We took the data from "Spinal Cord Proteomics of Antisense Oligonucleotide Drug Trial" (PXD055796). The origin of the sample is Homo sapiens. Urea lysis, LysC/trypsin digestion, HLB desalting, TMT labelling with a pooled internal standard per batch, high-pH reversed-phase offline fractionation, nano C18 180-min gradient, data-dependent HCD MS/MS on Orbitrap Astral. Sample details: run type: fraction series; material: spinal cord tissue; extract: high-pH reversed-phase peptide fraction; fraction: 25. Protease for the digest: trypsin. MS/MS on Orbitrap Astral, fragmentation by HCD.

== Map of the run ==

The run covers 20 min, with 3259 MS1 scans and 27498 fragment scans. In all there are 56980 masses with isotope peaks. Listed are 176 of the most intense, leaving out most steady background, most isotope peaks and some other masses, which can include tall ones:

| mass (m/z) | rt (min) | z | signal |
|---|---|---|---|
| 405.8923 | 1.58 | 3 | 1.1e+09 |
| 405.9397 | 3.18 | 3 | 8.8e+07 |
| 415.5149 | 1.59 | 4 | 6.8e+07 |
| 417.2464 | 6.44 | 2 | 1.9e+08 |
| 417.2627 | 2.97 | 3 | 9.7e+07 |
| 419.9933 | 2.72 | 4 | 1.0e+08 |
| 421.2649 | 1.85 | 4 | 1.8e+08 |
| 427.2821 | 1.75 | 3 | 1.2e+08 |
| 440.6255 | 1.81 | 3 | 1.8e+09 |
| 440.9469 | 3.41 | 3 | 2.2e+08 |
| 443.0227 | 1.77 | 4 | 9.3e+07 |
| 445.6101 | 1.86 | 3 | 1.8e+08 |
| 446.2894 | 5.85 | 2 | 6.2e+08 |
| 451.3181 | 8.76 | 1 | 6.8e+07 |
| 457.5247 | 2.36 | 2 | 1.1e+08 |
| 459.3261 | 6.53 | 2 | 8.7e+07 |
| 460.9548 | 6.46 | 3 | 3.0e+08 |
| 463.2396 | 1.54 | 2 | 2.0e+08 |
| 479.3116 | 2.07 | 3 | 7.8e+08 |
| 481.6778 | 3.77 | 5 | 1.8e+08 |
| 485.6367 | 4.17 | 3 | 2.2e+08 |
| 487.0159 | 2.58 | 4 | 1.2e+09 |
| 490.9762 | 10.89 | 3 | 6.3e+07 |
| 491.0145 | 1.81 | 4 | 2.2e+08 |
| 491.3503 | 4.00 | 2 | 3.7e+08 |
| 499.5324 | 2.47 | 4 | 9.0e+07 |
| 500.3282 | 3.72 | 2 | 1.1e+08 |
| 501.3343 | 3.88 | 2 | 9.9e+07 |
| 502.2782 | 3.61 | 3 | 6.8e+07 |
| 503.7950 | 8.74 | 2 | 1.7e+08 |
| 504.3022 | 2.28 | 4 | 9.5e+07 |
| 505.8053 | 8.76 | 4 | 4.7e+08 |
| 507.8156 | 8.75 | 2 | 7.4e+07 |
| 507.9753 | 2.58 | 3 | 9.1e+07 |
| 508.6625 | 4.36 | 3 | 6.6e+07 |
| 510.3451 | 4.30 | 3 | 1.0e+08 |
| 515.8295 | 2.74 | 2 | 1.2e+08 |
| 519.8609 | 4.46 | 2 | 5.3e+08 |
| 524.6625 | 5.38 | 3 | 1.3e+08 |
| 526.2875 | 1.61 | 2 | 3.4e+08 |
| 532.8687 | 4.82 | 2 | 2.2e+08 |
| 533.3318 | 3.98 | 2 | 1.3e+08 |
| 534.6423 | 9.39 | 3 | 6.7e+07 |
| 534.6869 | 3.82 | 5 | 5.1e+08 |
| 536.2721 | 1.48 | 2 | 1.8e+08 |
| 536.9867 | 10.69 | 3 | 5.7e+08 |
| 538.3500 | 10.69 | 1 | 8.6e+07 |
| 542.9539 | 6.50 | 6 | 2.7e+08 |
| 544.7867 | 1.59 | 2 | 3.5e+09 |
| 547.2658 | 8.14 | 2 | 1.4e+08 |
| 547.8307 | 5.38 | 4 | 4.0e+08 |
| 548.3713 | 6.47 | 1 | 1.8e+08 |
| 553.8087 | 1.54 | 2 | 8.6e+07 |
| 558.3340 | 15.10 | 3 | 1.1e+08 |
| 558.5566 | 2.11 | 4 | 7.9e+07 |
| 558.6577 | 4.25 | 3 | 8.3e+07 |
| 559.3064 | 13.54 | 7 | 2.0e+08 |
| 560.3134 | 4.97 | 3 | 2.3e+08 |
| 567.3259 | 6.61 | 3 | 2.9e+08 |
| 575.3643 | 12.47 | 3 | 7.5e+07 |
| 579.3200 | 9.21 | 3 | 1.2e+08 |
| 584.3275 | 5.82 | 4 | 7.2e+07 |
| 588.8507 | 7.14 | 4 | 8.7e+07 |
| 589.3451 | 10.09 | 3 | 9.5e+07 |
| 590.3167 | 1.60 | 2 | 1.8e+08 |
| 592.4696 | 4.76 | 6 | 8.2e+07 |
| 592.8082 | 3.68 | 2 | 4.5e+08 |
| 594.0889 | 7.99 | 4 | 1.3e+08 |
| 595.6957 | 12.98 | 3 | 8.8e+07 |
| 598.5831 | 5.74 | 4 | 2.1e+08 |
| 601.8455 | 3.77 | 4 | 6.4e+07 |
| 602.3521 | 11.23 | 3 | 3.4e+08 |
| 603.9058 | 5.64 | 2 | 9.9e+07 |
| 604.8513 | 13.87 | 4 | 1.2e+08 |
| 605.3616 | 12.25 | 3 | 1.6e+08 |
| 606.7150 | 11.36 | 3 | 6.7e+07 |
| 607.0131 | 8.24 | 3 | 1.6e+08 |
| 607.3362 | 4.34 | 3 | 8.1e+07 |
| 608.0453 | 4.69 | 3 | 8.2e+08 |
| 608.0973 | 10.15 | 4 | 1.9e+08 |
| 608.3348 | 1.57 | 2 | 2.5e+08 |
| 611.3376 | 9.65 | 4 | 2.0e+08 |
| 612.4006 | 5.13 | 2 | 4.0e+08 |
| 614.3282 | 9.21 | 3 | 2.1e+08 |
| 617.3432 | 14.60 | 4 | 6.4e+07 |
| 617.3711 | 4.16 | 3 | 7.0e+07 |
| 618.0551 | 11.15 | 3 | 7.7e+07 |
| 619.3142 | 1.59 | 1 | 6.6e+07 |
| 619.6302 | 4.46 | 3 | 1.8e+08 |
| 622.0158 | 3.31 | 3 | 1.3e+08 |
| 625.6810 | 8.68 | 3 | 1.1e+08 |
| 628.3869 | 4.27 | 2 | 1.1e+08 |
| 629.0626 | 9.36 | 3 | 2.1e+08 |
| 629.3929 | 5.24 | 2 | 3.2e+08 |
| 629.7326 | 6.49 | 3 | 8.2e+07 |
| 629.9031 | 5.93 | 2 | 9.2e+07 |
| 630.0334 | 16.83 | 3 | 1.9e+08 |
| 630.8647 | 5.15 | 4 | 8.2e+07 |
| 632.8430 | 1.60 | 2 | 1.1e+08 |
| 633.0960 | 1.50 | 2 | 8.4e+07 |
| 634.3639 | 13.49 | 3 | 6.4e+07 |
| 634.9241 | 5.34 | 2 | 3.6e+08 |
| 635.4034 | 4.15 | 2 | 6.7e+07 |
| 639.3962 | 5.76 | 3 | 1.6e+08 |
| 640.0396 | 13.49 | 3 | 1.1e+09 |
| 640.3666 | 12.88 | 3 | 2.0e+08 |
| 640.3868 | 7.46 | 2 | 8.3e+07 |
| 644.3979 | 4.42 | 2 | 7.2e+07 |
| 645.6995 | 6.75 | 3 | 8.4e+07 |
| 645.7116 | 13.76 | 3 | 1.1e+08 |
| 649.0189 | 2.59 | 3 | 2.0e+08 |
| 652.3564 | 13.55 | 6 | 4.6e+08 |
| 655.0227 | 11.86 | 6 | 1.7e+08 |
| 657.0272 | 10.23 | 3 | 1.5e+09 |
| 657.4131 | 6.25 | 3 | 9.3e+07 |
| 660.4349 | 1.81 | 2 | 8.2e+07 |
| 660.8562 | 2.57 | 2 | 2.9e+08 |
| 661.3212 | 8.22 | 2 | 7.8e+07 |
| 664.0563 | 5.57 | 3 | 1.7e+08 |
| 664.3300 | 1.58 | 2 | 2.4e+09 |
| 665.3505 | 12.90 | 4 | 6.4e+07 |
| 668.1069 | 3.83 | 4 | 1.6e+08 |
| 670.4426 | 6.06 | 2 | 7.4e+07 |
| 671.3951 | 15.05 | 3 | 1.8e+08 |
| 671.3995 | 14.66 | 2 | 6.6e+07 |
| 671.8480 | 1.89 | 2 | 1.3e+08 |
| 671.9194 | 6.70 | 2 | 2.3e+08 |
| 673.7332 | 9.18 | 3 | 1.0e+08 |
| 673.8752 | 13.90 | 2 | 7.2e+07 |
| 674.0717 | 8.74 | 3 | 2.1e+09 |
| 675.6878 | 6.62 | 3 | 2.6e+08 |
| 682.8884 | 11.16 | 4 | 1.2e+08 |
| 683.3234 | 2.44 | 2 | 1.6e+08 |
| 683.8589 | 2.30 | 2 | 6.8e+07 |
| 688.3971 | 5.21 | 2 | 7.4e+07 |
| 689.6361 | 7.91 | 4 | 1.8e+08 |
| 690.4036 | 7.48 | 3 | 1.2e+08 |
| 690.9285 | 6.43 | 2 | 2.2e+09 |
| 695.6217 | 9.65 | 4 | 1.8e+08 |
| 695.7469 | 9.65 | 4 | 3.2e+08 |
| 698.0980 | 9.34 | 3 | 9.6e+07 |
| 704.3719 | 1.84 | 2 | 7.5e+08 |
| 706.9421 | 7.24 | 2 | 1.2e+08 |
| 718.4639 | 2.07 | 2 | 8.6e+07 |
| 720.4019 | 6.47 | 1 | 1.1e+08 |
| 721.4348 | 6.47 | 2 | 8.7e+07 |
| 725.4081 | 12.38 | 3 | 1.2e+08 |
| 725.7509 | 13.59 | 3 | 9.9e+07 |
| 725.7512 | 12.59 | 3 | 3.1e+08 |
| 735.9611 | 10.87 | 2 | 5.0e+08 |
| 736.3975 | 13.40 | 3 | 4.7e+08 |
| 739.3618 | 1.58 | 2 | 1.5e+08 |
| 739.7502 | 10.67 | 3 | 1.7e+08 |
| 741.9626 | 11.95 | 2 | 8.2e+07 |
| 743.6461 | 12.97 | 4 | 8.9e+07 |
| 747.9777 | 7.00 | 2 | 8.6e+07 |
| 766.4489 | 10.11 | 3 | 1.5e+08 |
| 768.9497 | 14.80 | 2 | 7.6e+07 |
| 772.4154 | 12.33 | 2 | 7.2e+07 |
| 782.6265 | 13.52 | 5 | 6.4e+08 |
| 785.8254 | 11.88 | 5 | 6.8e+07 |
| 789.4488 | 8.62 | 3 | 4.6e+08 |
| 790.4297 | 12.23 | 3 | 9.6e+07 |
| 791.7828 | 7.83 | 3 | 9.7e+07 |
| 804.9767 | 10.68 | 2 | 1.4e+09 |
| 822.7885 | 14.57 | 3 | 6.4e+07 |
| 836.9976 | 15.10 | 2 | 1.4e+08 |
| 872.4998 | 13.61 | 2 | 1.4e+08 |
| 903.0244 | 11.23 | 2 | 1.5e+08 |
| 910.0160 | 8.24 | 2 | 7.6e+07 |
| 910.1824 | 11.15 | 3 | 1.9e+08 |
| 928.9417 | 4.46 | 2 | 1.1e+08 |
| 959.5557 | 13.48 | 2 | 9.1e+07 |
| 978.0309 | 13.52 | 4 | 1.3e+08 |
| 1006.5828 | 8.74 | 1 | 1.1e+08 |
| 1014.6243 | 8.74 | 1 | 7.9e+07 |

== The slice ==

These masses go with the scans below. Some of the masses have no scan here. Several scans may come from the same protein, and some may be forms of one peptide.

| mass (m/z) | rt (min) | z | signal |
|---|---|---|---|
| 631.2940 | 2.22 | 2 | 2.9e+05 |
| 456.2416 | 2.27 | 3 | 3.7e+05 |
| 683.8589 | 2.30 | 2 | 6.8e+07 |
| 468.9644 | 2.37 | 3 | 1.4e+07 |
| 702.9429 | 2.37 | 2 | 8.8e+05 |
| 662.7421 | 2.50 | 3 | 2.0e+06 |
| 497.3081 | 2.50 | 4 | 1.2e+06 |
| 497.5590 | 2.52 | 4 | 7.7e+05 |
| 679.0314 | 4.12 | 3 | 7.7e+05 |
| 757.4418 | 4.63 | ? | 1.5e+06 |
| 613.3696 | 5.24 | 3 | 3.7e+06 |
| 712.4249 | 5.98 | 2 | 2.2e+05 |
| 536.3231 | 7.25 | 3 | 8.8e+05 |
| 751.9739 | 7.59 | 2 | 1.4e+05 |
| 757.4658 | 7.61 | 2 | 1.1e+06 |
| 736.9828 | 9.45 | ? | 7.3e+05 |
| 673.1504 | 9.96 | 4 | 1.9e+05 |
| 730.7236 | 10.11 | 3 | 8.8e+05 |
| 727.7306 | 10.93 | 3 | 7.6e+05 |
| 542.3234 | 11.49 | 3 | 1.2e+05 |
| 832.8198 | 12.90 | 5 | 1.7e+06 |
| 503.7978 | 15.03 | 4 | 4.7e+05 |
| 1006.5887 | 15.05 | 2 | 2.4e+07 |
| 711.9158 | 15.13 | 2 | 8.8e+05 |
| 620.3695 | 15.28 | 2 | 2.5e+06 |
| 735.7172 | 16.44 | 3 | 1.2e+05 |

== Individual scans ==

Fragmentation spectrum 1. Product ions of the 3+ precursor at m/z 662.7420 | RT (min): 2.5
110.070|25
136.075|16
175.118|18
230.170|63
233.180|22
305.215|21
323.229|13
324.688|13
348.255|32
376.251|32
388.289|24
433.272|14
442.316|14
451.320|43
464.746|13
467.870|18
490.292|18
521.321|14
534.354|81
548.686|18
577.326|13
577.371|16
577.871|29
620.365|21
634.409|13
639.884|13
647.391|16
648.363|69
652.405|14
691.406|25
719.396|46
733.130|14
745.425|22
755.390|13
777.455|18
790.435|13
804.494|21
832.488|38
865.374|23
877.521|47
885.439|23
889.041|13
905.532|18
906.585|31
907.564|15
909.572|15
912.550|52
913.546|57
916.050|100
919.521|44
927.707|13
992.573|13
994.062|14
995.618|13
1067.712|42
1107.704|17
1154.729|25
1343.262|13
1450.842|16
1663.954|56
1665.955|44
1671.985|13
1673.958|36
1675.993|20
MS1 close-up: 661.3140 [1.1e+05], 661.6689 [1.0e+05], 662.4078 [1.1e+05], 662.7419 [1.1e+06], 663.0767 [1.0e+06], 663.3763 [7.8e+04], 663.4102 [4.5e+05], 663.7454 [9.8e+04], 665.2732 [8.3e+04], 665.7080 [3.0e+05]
Candidate: [TMTpro]-AGGSAALSPSK[TMTpro]K[TMTpro]
Estimated probability: 99%
Identified fragments: 305.215 [whole tag]; 348.255 [a1]; 376.251 [b1]; 433.272 [b2]; 442.316 [y2^2+]; 451.320 [y1]; 490.292 [b3]; 534.354 [y4^2+]; 577.326 [b4]; 577.871 [y5^2+]; 620.365 [a5]; 634.409 [y6^2+]; 648.363 [b5]; 691.406 [a6]; 719.396 [b6]; 804.494 [a7]; 832.488 [b7]; 919.521 [b8]; 1067.712 [y4]; 1154.729 [y5]

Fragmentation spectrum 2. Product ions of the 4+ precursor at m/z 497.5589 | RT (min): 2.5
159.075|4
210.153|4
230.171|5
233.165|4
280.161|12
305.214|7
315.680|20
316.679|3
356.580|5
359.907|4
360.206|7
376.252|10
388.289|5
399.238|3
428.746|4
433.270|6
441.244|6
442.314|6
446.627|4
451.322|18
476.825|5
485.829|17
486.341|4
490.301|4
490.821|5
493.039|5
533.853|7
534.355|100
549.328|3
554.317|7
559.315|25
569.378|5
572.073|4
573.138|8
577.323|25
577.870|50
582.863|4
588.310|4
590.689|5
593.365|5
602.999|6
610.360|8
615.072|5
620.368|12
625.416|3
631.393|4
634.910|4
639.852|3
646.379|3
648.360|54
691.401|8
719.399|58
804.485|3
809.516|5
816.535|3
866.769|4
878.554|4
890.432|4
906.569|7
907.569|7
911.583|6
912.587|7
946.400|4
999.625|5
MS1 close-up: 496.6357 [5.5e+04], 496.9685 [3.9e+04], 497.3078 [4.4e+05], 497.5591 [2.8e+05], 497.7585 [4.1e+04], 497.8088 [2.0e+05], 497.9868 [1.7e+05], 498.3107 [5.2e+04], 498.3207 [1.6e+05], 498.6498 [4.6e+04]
Candidate: [TMTpro]-AGGSAALSPSK[TMTpro]K[TMTpro] selected as M+1
Estimated probability: 99%
Identified fragments: 159.075 [int. SA]; 305.214 [whole tag]; 376.252 [b1]; 433.270 [b2]; 442.314 [y2^2+]; 451.322 [y1]; 476.825 [y3-H2O^2+]; 485.829 [y3^2+]; 490.301 [b3]; 534.355 [y4^2+]; 549.328 [a4]; 559.315 [b4-H2O]; 577.323 [b4]; 577.870 [y5^2+]; 620.368 [a5]; 625.416 [y6-H2O^2+]; 648.360 [b5]; 691.401 [a6]; 719.399 [b6]

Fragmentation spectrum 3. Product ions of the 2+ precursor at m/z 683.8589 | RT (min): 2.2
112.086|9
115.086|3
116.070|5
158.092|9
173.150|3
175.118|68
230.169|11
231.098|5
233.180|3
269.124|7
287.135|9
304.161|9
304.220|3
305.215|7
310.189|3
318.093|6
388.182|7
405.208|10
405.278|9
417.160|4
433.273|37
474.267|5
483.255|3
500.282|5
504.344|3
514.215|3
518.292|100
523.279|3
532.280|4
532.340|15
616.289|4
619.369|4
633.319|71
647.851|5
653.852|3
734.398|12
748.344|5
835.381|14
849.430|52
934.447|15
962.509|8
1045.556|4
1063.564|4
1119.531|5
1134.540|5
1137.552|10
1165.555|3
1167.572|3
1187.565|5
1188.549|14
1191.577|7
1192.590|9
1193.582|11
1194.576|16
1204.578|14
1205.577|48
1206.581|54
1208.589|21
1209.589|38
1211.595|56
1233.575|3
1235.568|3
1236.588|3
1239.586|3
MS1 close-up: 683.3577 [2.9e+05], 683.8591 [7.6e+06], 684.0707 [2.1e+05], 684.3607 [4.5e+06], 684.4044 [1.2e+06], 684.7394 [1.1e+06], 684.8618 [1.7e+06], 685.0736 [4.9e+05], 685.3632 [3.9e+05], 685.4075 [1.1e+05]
Candidate: [TMTpro]-QVSDDLTER
Estimated probability: 99%
Identified fragments: 112.086 [R-NH3 immonium]; 158.092 [y1-NH3]; 175.118 [y1]; 231.098 [int. TE]; 287.135 [y2-NH3]; 304.161 [y2]; 305.215 [whole tag]; 318.093 [int. SDD]; 388.182 [y3-NH3]; 405.208 [y3]; 405.278 [a1]; 417.160 [int. VSDD]; 433.273 [b1]; 500.282 [y4-H2O]; 504.344 [a2]; 518.292 [y4]; 532.340 [b2]; 616.289 [y5-NH3]; 619.369 [b3]; 633.319 [y5]; 734.398 [b4]; 748.344 [y6]; 835.381 [y7]; 849.430 [b5]; 934.447 [y8]; 962.509 [b6]; 1045.556 [b7-H2O]; 1063.564 [b7]; 1192.590 [b8]

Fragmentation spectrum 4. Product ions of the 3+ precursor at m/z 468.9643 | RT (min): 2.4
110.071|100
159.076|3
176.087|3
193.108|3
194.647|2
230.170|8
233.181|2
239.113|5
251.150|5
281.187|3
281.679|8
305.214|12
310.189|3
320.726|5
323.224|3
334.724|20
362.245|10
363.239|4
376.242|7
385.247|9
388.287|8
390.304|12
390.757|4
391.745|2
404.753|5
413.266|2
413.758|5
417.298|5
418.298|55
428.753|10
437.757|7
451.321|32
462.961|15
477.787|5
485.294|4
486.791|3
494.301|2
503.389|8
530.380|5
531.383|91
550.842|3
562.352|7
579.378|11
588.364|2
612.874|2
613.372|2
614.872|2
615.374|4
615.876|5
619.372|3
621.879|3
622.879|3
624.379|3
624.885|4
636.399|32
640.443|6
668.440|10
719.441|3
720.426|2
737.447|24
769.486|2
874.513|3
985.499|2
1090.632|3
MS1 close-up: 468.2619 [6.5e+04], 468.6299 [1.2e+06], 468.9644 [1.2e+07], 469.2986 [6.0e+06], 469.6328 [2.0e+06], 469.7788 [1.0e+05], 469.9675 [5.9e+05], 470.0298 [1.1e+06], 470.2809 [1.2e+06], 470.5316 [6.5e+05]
Candidate: [TMTpro]-LLHTGQK[TMTpro]
Estimated probability: 90%
Identified fragments: 110.071 [H immonium]; 159.076 [int. TG]; 239.113 [int. HT]; 251.150 [int. LH]; 281.679 [y2-NH3^2+]; 305.214 [whole tag]; 310.189 [y3-NH3^2+]; 334.724 [b3^2+]; 376.242 [b4-H2O^2+]; 385.247 [b4^2+]; 390.304 [a1]; 404.753 [b5-H2O^2+]; 413.758 [b5^2+]; 418.298 [b1]; 428.753 [y5-H2O^2+]; 437.757 [y5^2+]; 451.321 [y1]; 462.961 [parent-H2O^3+]; 477.787 [b6^2+]; 485.294 [y6-H2O^2+]; 494.301 [y6^2+]; 503.389 [a2]; 531.383 [b2]; 562.352 [y2-NH3]; 579.378 [y2]; 619.372 [y3-NH3]; 636.399 [y3]; 640.443 [a3]; 668.440 [b3]; 719.441 [y4-H2O]; 720.426 [y4-NH3]; 737.447 [y4]; 769.486 [b4]; 874.513 [y5]

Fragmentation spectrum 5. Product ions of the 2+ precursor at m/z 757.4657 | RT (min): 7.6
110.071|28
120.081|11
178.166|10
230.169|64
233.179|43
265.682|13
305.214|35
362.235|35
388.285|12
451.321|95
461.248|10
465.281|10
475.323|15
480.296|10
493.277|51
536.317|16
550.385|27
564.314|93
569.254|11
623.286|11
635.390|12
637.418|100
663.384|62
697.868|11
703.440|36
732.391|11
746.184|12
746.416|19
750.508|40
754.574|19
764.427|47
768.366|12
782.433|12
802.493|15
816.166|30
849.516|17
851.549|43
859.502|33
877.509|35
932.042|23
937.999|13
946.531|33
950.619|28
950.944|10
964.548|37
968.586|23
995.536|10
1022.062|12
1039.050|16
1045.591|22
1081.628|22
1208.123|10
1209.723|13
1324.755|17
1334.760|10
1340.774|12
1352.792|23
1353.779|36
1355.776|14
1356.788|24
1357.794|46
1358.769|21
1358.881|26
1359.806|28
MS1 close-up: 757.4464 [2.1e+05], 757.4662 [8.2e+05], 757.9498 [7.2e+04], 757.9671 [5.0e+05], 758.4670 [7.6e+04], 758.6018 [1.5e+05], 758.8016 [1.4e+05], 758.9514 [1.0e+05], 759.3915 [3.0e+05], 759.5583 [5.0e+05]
Candidate: [TMTpro]-GMAVTISVK[TMTpro]
Estimated probability: 99%
Identified fragments: 305.214 [whole tag]; 362.235 [b1]; 451.321 [y1]; 465.281 [a2]; 493.277 [b2]; 536.317 [a3]; 550.385 [y2]; 564.314 [b3]; 635.390 [a4]; 637.418 [y3]; 663.384 [b4]; 746.416 [b5-H2O]; 750.508 [y4]; 764.427 [b5]; 849.516 [a6]; 851.549 [y5]; 859.502 [b6-H2O]; 877.509 [b6]; 946.531 [b7-H2O]; 950.619 [y6]; 964.548 [b7]; 1045.591 [b8-H2O]

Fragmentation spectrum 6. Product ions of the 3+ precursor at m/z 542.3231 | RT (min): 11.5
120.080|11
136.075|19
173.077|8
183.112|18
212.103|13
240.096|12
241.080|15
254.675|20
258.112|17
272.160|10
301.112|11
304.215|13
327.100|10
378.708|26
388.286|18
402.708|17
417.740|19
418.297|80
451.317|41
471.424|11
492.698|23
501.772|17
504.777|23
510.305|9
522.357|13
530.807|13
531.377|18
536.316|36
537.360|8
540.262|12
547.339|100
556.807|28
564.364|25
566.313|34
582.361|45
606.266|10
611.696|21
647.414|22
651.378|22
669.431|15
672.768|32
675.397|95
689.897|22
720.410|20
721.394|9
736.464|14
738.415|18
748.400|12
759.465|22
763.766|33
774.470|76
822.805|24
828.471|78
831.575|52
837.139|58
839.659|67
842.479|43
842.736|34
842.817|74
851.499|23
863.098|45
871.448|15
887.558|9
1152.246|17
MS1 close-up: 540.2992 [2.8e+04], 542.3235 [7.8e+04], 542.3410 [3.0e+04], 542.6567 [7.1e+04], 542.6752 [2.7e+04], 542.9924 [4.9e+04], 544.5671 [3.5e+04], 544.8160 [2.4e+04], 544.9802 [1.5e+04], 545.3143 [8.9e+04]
Candidate: [TMTpro]-LEQVLSS[Dehydrated]MK[TMTpro]
Estimated probability: 85%
Not ruled out: [TMTpro]-LEQVLS[Dehydrated]SMK[TMTpro] (prob. 5%)
The doubt is over which residue is modified.
Identified fragments for the leading candidate: 417.740 [y5-NH3^2+]; 418.297 [b1]; 451.317 [y1]; 530.807 [y7-H2O^2+]; 536.316 [parent-H2O^3+]; 547.339 [b2]; 582.361 [y2]; 647.414 [a3]; 651.378 [y3]; 675.397 [b3]; 720.410 [y4-H2O]; 721.394 [y4-NH3]; 738.415 [y4]; 774.470 [b4]; 851.499 [y5]; 887.558 [b5]

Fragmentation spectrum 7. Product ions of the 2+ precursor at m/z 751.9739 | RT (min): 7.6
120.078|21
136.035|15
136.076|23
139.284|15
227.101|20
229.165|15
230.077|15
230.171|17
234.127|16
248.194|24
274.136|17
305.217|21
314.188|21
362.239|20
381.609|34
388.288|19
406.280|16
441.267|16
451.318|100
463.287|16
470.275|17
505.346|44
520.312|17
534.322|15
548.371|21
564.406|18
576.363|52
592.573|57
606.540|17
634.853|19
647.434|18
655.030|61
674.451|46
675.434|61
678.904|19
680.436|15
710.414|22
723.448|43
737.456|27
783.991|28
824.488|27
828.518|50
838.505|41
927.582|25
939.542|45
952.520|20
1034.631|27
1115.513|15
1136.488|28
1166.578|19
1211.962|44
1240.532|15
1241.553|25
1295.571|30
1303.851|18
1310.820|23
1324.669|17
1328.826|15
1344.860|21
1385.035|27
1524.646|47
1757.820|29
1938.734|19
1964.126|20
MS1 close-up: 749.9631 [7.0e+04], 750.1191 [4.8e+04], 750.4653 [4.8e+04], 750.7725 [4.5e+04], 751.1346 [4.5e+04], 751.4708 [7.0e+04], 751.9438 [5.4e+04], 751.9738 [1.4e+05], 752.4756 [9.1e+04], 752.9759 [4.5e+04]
Candidate: [TMTpro]-GTLVYTIK[TMTpro]
Estimated probability: 99%
Identified fragments: 136.076 [Y immonium]; 305.217 [whole tag]; 362.239 [b1]; 451.318 [y1]; 463.287 [b2]; 548.371 [a3]; 564.406 [y2]; 576.363 [b3]; 647.434 [y3-H2O]; 675.434 [b4]; 828.518 [y4]; 838.505 [b5]; 927.582 [y5]; 939.542 [b6]; 1034.631 [b7-H2O]

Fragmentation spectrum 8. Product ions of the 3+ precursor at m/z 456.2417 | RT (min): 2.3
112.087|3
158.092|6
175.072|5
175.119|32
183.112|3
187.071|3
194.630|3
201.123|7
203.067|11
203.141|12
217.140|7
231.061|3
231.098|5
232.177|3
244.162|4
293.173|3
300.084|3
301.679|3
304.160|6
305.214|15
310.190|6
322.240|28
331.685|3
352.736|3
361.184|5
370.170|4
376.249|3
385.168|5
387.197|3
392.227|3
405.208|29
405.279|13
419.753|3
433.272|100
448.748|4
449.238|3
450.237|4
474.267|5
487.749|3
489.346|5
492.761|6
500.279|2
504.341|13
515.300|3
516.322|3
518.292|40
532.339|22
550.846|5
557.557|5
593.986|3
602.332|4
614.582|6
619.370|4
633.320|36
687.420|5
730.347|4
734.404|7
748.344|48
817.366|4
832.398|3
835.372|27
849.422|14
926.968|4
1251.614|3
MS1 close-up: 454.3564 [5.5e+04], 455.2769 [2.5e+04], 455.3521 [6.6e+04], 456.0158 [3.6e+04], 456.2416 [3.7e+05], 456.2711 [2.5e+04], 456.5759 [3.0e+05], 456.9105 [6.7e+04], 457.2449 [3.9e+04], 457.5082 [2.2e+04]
Same neutral mass as scan 3, at another charge and at about the same time. Recurring here: that scan's b5, y1, y2, y3, y4, y5, y6 and y7.
Candidate: [TMTpro]-QVSDDLTER
Estimated probability: 99%
Identified fragments: 112.087 [R-NH3 immonium]; 158.092 [y1-NH3]; 175.072 [int. SD-CO]; 175.119 [y1]; 203.067 [int. SD]; 231.061 [int. DD]; 231.098 [int. TE]; 304.160 [y2]; 305.214 [whole tag]; 387.197 [y3-H2O]; 405.208 [y3]; 405.279 [a1]; 433.272 [b1]; 450.237 [parent-H2O^3+]; 500.279 [y4-H2O]; 504.341 [a2]; 518.292 [y4]; 532.339 [b2]; 619.370 [b3]; 633.320 [y5]; 734.404 [b4]; 748.344 [y6]; 817.366 [y7-H2O]; 832.398 [b5-NH3]; 835.372 [y7]; 849.422 [b5]

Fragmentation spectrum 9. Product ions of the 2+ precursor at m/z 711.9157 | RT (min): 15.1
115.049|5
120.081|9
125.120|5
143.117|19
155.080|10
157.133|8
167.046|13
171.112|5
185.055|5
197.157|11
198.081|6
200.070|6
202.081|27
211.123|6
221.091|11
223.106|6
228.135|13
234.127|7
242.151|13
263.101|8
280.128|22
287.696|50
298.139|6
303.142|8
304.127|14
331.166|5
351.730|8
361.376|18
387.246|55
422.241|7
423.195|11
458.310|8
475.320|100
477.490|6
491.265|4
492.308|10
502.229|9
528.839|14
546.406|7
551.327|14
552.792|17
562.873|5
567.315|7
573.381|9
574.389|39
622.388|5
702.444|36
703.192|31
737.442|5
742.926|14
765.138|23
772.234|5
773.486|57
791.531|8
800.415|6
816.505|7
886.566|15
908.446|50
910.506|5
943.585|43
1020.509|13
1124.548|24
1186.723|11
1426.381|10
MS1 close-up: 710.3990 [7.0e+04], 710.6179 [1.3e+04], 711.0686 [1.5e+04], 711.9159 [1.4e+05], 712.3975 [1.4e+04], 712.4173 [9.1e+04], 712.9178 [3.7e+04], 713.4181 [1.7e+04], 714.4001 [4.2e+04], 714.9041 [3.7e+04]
Candidate: [TMTpro]-GLVQALGLSNF
Estimated probability: 99%
Identified fragments: 120.081 [F immonium]; 242.151 [int. ALG]; 263.101 [y2-NH3]; 280.128 [y2]; 475.320 [b2]; 574.389 [b3]; 702.444 [b4]; 773.486 [b5]; 886.566 [b6]; 943.585 [b7]

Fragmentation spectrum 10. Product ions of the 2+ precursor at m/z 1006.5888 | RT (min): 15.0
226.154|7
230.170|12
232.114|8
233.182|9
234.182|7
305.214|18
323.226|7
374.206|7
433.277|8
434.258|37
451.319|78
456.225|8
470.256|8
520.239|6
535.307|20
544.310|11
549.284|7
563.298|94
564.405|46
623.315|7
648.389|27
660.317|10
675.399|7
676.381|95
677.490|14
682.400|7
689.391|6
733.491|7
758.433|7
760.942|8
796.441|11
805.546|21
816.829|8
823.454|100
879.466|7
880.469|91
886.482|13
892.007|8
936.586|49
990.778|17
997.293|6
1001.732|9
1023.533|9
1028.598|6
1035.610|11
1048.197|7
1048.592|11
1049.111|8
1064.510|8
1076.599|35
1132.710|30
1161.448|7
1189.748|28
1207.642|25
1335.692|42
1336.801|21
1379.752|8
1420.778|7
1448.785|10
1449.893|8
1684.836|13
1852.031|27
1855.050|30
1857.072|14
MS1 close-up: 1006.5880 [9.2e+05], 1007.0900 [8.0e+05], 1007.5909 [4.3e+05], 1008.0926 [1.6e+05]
Candidate: [TMTpro]-EEIFGPVMQILK[TMTpro]
Estimated probability: 99%
Identified fragments: 305.214 [whole tag]; 434.258 [b1]; 451.319 [y1]; 456.225 [int. PVMQ]; 535.307 [a2]; 563.298 [b2]; 564.405 [y2]; 648.389 [a3]; 676.381 [b3]; 677.490 [y3]; 682.400 [int. PVMQIL]; 805.546 [y4]; 823.454 [b4]; 880.469 [b5]; 936.586 [y5]; 1076.599 [b7]; 1132.710 [y7]; 1189.748 [y8]; 1207.642 [b8]; 1335.692 [b9]; 1336.801 [y9]; 1420.778 [a10]; 1448.785 [b10]; 1449.893 [y10]

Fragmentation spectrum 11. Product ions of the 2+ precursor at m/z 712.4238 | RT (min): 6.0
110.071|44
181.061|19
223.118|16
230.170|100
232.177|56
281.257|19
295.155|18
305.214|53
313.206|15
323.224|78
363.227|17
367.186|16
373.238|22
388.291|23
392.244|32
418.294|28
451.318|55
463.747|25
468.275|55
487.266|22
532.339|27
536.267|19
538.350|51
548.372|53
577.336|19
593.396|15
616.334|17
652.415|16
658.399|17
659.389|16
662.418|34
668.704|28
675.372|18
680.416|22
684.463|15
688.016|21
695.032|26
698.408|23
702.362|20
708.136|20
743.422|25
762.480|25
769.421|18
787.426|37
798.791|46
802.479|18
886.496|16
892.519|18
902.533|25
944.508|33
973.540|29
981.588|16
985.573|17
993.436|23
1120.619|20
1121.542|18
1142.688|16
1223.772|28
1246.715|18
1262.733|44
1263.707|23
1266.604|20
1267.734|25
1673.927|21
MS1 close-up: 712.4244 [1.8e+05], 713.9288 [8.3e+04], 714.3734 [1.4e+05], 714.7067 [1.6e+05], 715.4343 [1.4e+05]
Candidate: [TMTpro]-YFATVSK[TMTpro]
Estimated probability: 90%
Identified fragments: 305.214 [whole tag]; 451.318 [y1]; 468.275 [b1]; 538.350 [y2]; 769.421 [b4-H2O]; 787.426 [b4]; 886.496 [b5]

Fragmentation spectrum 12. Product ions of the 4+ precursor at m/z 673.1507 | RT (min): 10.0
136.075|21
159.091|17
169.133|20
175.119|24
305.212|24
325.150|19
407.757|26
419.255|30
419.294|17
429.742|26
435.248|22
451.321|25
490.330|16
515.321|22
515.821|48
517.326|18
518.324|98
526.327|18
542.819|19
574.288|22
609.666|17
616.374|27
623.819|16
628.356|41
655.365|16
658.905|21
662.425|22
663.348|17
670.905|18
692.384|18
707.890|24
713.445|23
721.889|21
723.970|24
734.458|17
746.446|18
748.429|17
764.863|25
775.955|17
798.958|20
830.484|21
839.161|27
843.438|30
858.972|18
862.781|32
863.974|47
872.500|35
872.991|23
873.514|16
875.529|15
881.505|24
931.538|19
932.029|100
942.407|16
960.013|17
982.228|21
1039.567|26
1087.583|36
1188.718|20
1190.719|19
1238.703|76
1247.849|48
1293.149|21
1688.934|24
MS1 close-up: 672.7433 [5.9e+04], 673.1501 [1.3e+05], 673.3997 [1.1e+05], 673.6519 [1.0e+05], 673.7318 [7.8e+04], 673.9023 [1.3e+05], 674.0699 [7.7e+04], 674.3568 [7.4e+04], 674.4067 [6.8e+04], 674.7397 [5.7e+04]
Candidate: [TMTpro]-NVPVITGSK[TMTpro]DLQNVNITLR
Estimated probability: 90%
Identified fragments: 175.119 [y1]; 305.212 [whole tag]; 419.255 [b1]; 490.330 [a2]; 518.324 [b2]; 616.374 [y5]; 692.384 [int. GSK[TMTpro]D]; 872.500 [y13-H2O^2+]; 872.991 [y13-NH3^2+]; 881.505 [y13^2+]; 932.029 [y14^2+]

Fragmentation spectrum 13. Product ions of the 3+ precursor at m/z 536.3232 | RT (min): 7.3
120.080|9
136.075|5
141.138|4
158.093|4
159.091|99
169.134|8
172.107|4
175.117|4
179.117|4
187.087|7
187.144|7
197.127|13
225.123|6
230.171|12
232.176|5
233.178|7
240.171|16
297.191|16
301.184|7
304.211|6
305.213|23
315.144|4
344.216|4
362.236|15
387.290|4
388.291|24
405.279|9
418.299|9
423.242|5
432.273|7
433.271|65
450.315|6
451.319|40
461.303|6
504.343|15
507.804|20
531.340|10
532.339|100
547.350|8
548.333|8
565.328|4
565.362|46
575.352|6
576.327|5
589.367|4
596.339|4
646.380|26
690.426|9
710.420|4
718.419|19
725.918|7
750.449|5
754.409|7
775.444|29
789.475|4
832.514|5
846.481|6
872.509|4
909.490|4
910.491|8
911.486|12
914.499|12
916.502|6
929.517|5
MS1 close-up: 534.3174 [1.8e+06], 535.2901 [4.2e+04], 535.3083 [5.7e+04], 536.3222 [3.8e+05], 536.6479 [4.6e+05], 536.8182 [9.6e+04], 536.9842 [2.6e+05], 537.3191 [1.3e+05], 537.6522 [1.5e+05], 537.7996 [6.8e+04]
Candidate: [TMTpro]-GAVWGAT[Dehydrated]LNK[TMTpro]
Estimated probability: 90%
Identified fragments: 159.091 [W immonium]; 169.134 [int. T[Dehydrated]L-CO]; 179.117 [int. T[Dehydrated]L-H2O]; 197.127 [int. T[Dehydrated]L]; 305.213 [whole tag]; 315.144 [int. WGA]; 362.236 [b1]; 405.279 [a2]; 433.271 [b2]; 451.319 [y1]; 504.343 [a3]; 532.339 [b3]; 547.350 [y2-H2O]; 548.333 [y2-NH3]; 565.362 [y2]; 690.426 [a4]; 718.419 [b4]; 775.444 [b5]; 832.514 [y5]; 846.481 [b6]; 872.509 [y6-NH3]; 929.517 [b7]

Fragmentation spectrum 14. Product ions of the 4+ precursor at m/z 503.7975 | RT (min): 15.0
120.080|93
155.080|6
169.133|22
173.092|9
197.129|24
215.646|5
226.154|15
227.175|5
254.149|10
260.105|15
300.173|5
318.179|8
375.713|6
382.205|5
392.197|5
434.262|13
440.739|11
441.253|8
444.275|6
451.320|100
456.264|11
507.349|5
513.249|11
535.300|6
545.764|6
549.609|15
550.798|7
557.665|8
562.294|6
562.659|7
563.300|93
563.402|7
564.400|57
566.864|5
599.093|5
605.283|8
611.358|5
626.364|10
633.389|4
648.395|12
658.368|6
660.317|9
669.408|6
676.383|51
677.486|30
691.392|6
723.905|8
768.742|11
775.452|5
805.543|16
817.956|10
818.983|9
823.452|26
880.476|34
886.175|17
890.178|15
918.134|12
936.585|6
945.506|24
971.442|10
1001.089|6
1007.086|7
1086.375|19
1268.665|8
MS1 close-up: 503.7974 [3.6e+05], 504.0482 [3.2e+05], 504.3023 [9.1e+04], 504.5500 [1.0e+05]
The same neutral mass as scan 10, at another charge and at about the same time. The peaks in common include that scan's b3, b4, b5, y1, y2, y3, y4 and y5.
Candidate: [TMTpro]-EEIFGPVMQILK[TMTpro]
Estimated probability: 99%
Identified fragments: 120.080 [F immonium]; 155.080 [int. GP]; 169.133 [int. PV-CO]; 197.129 [int. PV]; 227.175 [int. IL]; 254.149 [int. GPV]; 260.105 [int. MQ]; 318.179 [int. IFG]; 434.262 [b1]; 451.320 [y1]; 535.300 [a2]; 563.300 [b2]; 564.400 [y2]; 566.864 [y7^2+]; 648.395 [a3]; 658.368 [b3-H2O]; 676.383 [b3]; 677.486 [y3]; 805.543 [y4]; 823.452 [b4]; 880.476 [b5]; 936.585 [y5]

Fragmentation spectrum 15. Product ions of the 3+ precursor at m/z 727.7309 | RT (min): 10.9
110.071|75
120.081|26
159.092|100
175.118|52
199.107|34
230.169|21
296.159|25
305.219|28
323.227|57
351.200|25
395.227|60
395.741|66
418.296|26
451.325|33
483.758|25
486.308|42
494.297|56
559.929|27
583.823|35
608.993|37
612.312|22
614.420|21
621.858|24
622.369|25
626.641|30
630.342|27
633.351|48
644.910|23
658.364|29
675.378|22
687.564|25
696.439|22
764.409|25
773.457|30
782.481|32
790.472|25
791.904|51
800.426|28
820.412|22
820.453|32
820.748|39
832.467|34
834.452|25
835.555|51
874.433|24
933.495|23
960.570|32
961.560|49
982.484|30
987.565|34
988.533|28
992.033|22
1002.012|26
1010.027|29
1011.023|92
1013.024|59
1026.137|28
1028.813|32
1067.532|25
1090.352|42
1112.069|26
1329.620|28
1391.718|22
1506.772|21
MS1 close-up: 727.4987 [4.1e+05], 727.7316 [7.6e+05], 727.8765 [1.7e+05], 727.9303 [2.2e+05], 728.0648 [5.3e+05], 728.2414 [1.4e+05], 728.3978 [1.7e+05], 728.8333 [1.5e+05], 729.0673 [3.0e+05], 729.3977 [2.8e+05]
Candidate: [TMTpro]-TRLDC[Carbamidomethyl]PFFGSPIPTLR
Estimated probability: 90%
Identified fragments: 120.081 [F immonium]; 175.118 [y1]; 395.741 [b4^2+]; 486.308 [y4]; 696.439 [y6]; 773.457 [b4-NH3]; 790.472 [b4]; 791.904 [b11^2+]; 987.565 [y9]; 1391.718 [y12]

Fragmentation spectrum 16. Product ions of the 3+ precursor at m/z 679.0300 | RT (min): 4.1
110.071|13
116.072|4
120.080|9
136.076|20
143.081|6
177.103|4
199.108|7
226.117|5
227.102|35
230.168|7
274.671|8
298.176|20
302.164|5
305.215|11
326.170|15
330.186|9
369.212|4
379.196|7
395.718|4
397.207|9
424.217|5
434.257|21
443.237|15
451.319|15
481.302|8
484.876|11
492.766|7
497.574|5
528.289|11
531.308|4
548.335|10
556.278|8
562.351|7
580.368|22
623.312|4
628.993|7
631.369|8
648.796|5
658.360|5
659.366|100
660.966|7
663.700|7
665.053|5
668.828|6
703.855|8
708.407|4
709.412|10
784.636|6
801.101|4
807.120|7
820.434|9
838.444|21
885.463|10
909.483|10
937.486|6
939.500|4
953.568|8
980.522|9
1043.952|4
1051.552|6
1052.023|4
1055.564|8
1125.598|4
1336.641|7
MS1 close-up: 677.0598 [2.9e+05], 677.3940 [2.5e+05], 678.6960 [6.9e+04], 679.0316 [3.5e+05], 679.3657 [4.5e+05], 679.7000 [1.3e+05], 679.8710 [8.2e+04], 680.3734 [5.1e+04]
Candidate: [TMTpro]-EPQPEVAAAEEEK[TMTpro]
Estimated probability: 99%
Identified fragments: 305.215 [whole tag]; 326.170 [int. PEV]; 397.207 [int. PEVA]; 434.257 [b1]; 451.319 [y1]; 531.308 [b2]; 562.351 [y2-H2O]; 580.368 [y2]; 631.369 [a3]; 659.366 [b3]; 709.412 [y3]; 820.434 [y4-H2O]; 838.444 [y4]; 885.463 [b5]; 909.483 [y5]; 980.522 [y6]; 1051.552 [y7]; 1055.564 [b7]

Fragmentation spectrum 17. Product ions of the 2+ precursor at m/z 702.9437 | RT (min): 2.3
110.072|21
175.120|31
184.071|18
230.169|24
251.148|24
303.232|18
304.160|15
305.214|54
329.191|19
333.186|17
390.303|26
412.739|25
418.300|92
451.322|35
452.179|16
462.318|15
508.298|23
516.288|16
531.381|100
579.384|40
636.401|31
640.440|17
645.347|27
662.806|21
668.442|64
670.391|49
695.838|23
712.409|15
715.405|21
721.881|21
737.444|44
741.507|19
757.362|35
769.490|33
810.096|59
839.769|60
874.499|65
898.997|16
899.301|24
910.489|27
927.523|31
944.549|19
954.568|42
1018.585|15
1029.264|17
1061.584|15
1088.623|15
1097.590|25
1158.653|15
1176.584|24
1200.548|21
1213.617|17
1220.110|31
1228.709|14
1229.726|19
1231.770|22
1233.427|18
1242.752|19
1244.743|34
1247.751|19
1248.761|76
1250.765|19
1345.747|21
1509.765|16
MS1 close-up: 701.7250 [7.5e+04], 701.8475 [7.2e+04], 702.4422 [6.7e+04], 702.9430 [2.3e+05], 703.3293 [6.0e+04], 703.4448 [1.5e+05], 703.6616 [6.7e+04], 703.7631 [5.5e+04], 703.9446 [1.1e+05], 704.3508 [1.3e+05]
Same neutral mass as scan 4, at another charge and at about the same time. The peaks in common include scan 4's b2, b3, b4, y1, y2, y3, y4 and y5.
Candidate: [TMTpro]-LLHTGQK[TMTpro]
Estimated probability: 90%
Identified fragments: 110.072 [H immonium]; 305.214 [whole tag]; 390.303 [a1]; 418.300 [b1]; 451.322 [y1]; 531.381 [b2]; 579.384 [y2]; 636.401 [y3]; 640.440 [a3]; 668.442 [b3]; 737.444 [y4]; 769.490 [b4]; 874.499 [y5]; 954.568 [b6]

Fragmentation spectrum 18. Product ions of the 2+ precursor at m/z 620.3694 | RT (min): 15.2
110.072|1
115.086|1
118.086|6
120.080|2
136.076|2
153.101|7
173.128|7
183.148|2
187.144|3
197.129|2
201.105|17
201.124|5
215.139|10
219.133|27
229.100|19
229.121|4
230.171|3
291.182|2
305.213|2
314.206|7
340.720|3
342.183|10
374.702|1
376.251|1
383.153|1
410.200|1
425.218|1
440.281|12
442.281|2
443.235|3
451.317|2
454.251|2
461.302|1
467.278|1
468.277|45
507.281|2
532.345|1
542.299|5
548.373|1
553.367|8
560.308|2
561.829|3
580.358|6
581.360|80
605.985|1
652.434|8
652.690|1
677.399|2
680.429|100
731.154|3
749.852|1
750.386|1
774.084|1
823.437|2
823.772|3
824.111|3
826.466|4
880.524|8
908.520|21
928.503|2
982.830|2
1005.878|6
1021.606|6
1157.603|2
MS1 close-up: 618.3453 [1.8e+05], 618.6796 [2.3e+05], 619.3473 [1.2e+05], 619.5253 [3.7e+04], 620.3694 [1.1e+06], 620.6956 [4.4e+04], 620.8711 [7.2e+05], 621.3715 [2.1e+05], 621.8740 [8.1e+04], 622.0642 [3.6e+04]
Candidate: [TMTpro]-YIVPMLTV
Estimated probability: 99%
Identified fragments: 118.086 [y1]; 136.076 [Y immonium]; 187.144 [int. LT-CO]; 197.129 [int. VP]; 201.105 [int. PM-CO]; 201.124 [y2-H2O]; 215.139 [int. LT]; 219.133 [y2]; 229.100 [int. PM]; 305.213 [whole tag]; 314.206 [y3-H2O]; 342.183 [int. PML]; 440.281 [a1]; 468.277 [b1]; 542.299 [y5-H2O]; 553.367 [a2]; 560.308 [y5]; 581.360 [b2]; 652.434 [a3]; 680.429 [b3]; 880.524 [a5]; 908.520 [b5]; 1021.606 [b6]

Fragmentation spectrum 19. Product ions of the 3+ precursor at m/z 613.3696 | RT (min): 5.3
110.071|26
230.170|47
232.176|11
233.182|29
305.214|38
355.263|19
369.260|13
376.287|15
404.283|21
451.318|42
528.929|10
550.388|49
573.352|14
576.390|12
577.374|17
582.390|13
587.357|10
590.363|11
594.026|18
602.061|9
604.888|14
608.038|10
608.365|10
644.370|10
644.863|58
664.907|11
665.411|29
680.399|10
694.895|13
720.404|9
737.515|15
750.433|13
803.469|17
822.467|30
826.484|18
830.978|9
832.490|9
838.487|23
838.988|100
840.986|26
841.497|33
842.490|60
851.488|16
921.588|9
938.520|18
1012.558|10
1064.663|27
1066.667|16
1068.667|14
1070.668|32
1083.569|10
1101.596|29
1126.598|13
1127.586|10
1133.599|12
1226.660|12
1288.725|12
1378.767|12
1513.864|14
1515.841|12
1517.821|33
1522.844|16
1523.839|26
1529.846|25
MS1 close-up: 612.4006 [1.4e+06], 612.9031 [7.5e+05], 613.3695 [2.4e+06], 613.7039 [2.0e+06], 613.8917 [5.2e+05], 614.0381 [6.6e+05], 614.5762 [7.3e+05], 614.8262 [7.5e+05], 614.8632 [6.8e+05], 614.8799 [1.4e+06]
Candidate: [TMTpro]-K[TMTpro]YSWDVK[TMTpro]
Estimated probability: 99%
Identified fragments: 305.214 [whole tag]; 369.260 [b1^2+]; 451.318 [y1]; 550.388 [y2]; 587.357 [b4^2+]; 644.863 [b5^2+]; 665.411 [y3]; 737.515 [b1]; 851.488 [y4]; 938.520 [y5]; 1083.569 [y6-H2O]; 1101.596 [y6]; 1288.725 [b5]

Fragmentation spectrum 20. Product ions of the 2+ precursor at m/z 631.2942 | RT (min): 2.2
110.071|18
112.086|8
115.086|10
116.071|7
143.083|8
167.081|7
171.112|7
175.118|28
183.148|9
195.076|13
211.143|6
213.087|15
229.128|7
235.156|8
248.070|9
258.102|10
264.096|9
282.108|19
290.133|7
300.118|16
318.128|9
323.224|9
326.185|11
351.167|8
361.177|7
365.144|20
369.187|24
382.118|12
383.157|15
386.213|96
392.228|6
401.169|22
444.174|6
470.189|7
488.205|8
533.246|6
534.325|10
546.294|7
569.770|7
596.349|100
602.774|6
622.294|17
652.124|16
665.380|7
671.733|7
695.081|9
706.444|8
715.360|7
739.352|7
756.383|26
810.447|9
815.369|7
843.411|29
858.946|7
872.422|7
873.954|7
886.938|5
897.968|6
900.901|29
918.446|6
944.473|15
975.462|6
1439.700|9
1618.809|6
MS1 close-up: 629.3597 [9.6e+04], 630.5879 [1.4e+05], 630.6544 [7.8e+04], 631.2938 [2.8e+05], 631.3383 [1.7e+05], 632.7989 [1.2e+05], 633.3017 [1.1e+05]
Candidate: [Acetyl]-STSTSC[Carbamidomethyl]PIPGGR
Estimated probability: 99%
Identified fragments: 112.086 [R-NH3 immonium]; 175.118 [y1]; 183.148 [int. PI-CO]; 211.143 [int. PI]; 213.087 [b2-H2O]; 248.070 [int. SC[Carbamidomethyl]]; 290.133 [a3]; 300.118 [b3-H2O]; 318.128 [b3]; 369.187 [y4-NH3]; 386.213 [y4]; 401.169 [b4-H2O]; 596.349 [y6]; 622.294 [parent-H2O^2+]; 739.352 [y7-NH3]; 756.383 [y7]; 843.411 [y8]

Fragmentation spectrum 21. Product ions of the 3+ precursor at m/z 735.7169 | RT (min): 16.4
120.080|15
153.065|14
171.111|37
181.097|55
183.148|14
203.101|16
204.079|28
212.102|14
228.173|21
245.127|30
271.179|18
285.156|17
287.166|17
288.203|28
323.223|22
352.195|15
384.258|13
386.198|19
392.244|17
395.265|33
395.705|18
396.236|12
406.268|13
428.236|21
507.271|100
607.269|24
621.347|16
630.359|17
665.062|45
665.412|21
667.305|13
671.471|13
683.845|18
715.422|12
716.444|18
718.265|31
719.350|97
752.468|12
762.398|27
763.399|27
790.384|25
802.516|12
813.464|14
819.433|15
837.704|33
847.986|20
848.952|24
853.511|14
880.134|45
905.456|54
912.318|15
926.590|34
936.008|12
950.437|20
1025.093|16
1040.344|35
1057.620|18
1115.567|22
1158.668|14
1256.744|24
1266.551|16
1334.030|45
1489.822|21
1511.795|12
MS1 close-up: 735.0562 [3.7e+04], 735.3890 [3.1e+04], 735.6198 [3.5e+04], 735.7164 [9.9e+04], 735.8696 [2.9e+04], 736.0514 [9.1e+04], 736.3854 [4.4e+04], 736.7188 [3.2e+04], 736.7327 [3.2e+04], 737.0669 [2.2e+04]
Candidate: [TMTpro]-SDPDAC[Carbamidomethyl]PTMPLLAMLLR
Estimated probability: 99%
Identified fragments: 271.179 [y2-NH3]; 288.203 [y2]; 384.258 [y3-NH3]; 392.244 [b1]; 395.265 [int. PLLA]; 507.271 [b2]; 716.444 [y6]; 719.350 [b4]; 790.384 [b5]; 926.590 [y8]; 1057.620 [y9]; 1158.668 [y10]

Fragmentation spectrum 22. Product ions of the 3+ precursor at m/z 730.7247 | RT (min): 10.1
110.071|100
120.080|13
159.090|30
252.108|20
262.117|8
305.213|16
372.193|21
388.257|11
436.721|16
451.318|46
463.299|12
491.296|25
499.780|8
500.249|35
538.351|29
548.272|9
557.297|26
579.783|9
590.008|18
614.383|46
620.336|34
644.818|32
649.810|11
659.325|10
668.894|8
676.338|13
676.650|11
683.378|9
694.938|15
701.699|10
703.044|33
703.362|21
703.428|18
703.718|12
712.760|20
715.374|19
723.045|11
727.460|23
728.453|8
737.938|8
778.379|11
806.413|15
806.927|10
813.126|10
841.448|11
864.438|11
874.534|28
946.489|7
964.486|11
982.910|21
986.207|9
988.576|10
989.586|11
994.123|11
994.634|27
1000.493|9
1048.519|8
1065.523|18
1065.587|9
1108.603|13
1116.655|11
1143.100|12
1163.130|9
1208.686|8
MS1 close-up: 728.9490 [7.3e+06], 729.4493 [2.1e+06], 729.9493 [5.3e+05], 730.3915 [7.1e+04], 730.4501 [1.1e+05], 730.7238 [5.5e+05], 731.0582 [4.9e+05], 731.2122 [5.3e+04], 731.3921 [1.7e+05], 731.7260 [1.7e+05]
Candidate: [TMTpro]-WEWGTTHNFLYK[TMTpro]
Estimated probability: 99%
Identified fragments: 110.071 [H immonium]; 120.080 [F immonium]; 159.090 [W immonium]; 252.108 [int. HN]; 262.117 [int. NF]; 305.213 [whole tag]; 451.318 [y1]; 463.299 [a1]; 491.296 [b1]; 614.383 [y2]; 620.336 [b2]; 649.810 [b8-H2O^2+]; 727.460 [y3]; 806.413 [b3]; 874.534 [y4]; 964.486 [b5]; 988.576 [y5]; 989.586 [y5 isotope]; 1065.523 [b6]; 1108.603 [y6-NH3]; 1208.686 [y7-H2O]

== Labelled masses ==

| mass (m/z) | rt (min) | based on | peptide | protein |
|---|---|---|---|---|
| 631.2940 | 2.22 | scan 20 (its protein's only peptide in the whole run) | [Acetyl]-STSTSC[Carbamidomethyl]PIPGGR | EIF4EBP3 (rests on one peptide) |
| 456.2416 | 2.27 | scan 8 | [TMTpro]-QVSDDLTER | PHB1 |
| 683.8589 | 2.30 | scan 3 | [TMTpro]-QVSDDLTER | PHB1 |
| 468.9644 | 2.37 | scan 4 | [TMTpro]-LLHTGQK[TMTpro] | AKR1A1 (or a close relative) |
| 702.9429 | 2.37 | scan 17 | [TMTpro]-LLHTGQK[TMTpro] | AKR1A1 (or a close relative) |
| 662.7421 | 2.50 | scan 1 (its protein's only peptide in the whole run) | [TMTpro]-AGGSAALSPSK[TMTpro]K[TMTpro] | H1-10 (rests on one peptide) |
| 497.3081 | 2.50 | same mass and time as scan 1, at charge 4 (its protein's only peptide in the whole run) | [TMTpro]-AGGSAALSPSK[TMTpro]K[TMTpro] | H1-10 (rests on one peptide) |
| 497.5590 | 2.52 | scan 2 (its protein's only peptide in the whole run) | [TMTpro]-AGGSAALSPSK[TMTpro]K[TMTpro] selected as M+1 | H1-10 (rests on one peptide) |
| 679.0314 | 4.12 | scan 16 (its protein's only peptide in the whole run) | [TMTpro]-EPQPEVAAAEEEK[TMTpro] | SLC16A3 (rests on one peptide) |
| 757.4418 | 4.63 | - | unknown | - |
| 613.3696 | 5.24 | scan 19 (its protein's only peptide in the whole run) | [TMTpro]-K[TMTpro]YSWDVK[TMTpro] | PUDP (rests on one peptide) |
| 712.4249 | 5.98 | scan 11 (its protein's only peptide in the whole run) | [TMTpro]-YFATVSK[TMTpro] | MYO5C (rests on one peptide) |
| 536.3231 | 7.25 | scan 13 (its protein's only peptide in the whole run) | [TMTpro]-GAVWGAT[Dehydrated]LNK[TMTpro] | STRAP (rests on one peptide) |
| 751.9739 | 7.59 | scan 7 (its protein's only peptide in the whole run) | [TMTpro]-GTLVYTIK[TMTpro] | TIMP3 (rests on one peptide) |
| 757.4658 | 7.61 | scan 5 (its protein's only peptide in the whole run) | [TMTpro]-GMAVTISVK[TMTpro] | IL18 (rests on one peptide) |
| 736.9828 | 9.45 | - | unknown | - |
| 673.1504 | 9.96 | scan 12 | [TMTpro]-NVPVITGSK[TMTpro]DLQNVNITLR | PHB1 |
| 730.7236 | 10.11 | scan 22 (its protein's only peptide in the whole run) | [TMTpro]-WEWGTTHNFLYK[TMTpro] | PLA2G4C (rests on one peptide) |
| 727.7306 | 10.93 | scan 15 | [TMTpro]-TRLDC[Carbamidomethyl]PFFGSPIPTLR | NFASC |
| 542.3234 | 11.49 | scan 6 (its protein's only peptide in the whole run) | [TMTpro]-LEQVLSS[Dehydrated]MK[TMTpro] (site uncertain) | IDH3B (rests on one peptide) |
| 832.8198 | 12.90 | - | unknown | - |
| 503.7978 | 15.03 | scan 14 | [TMTpro]-EEIFGPVMQILK[TMTpro] | ALDH2 |
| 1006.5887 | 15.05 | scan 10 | [TMTpro]-EEIFGPVMQILK[TMTpro] | ALDH2 |
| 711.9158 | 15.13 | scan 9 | [TMTpro]-GLVQALGLSNF | AKR1A1 |
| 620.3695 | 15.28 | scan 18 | [TMTpro]-YIVPMLTV | AKR1A1 |
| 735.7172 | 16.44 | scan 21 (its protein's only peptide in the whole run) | [TMTpro]-SDPDAC[Carbamidomethyl]PTMPLLAMLLR | GEMIN4 (rests on one peptide) |

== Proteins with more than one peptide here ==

- Scans 3, 8 and 12: 2 peptides of Prohibitin 1 (PHB1, P35232). These scans cover residues 75-93 and 149-157 of its 272 residues.
- Scans 4, 9, 17 and 18: 3 peptides of Aldo-keto reductase family 1 member A1 (AKR1A1, P14550). These scans cover residues 7-13, 154-164 and 298-305 of its 325 residues. 1 of the peptides could also come from a close relative.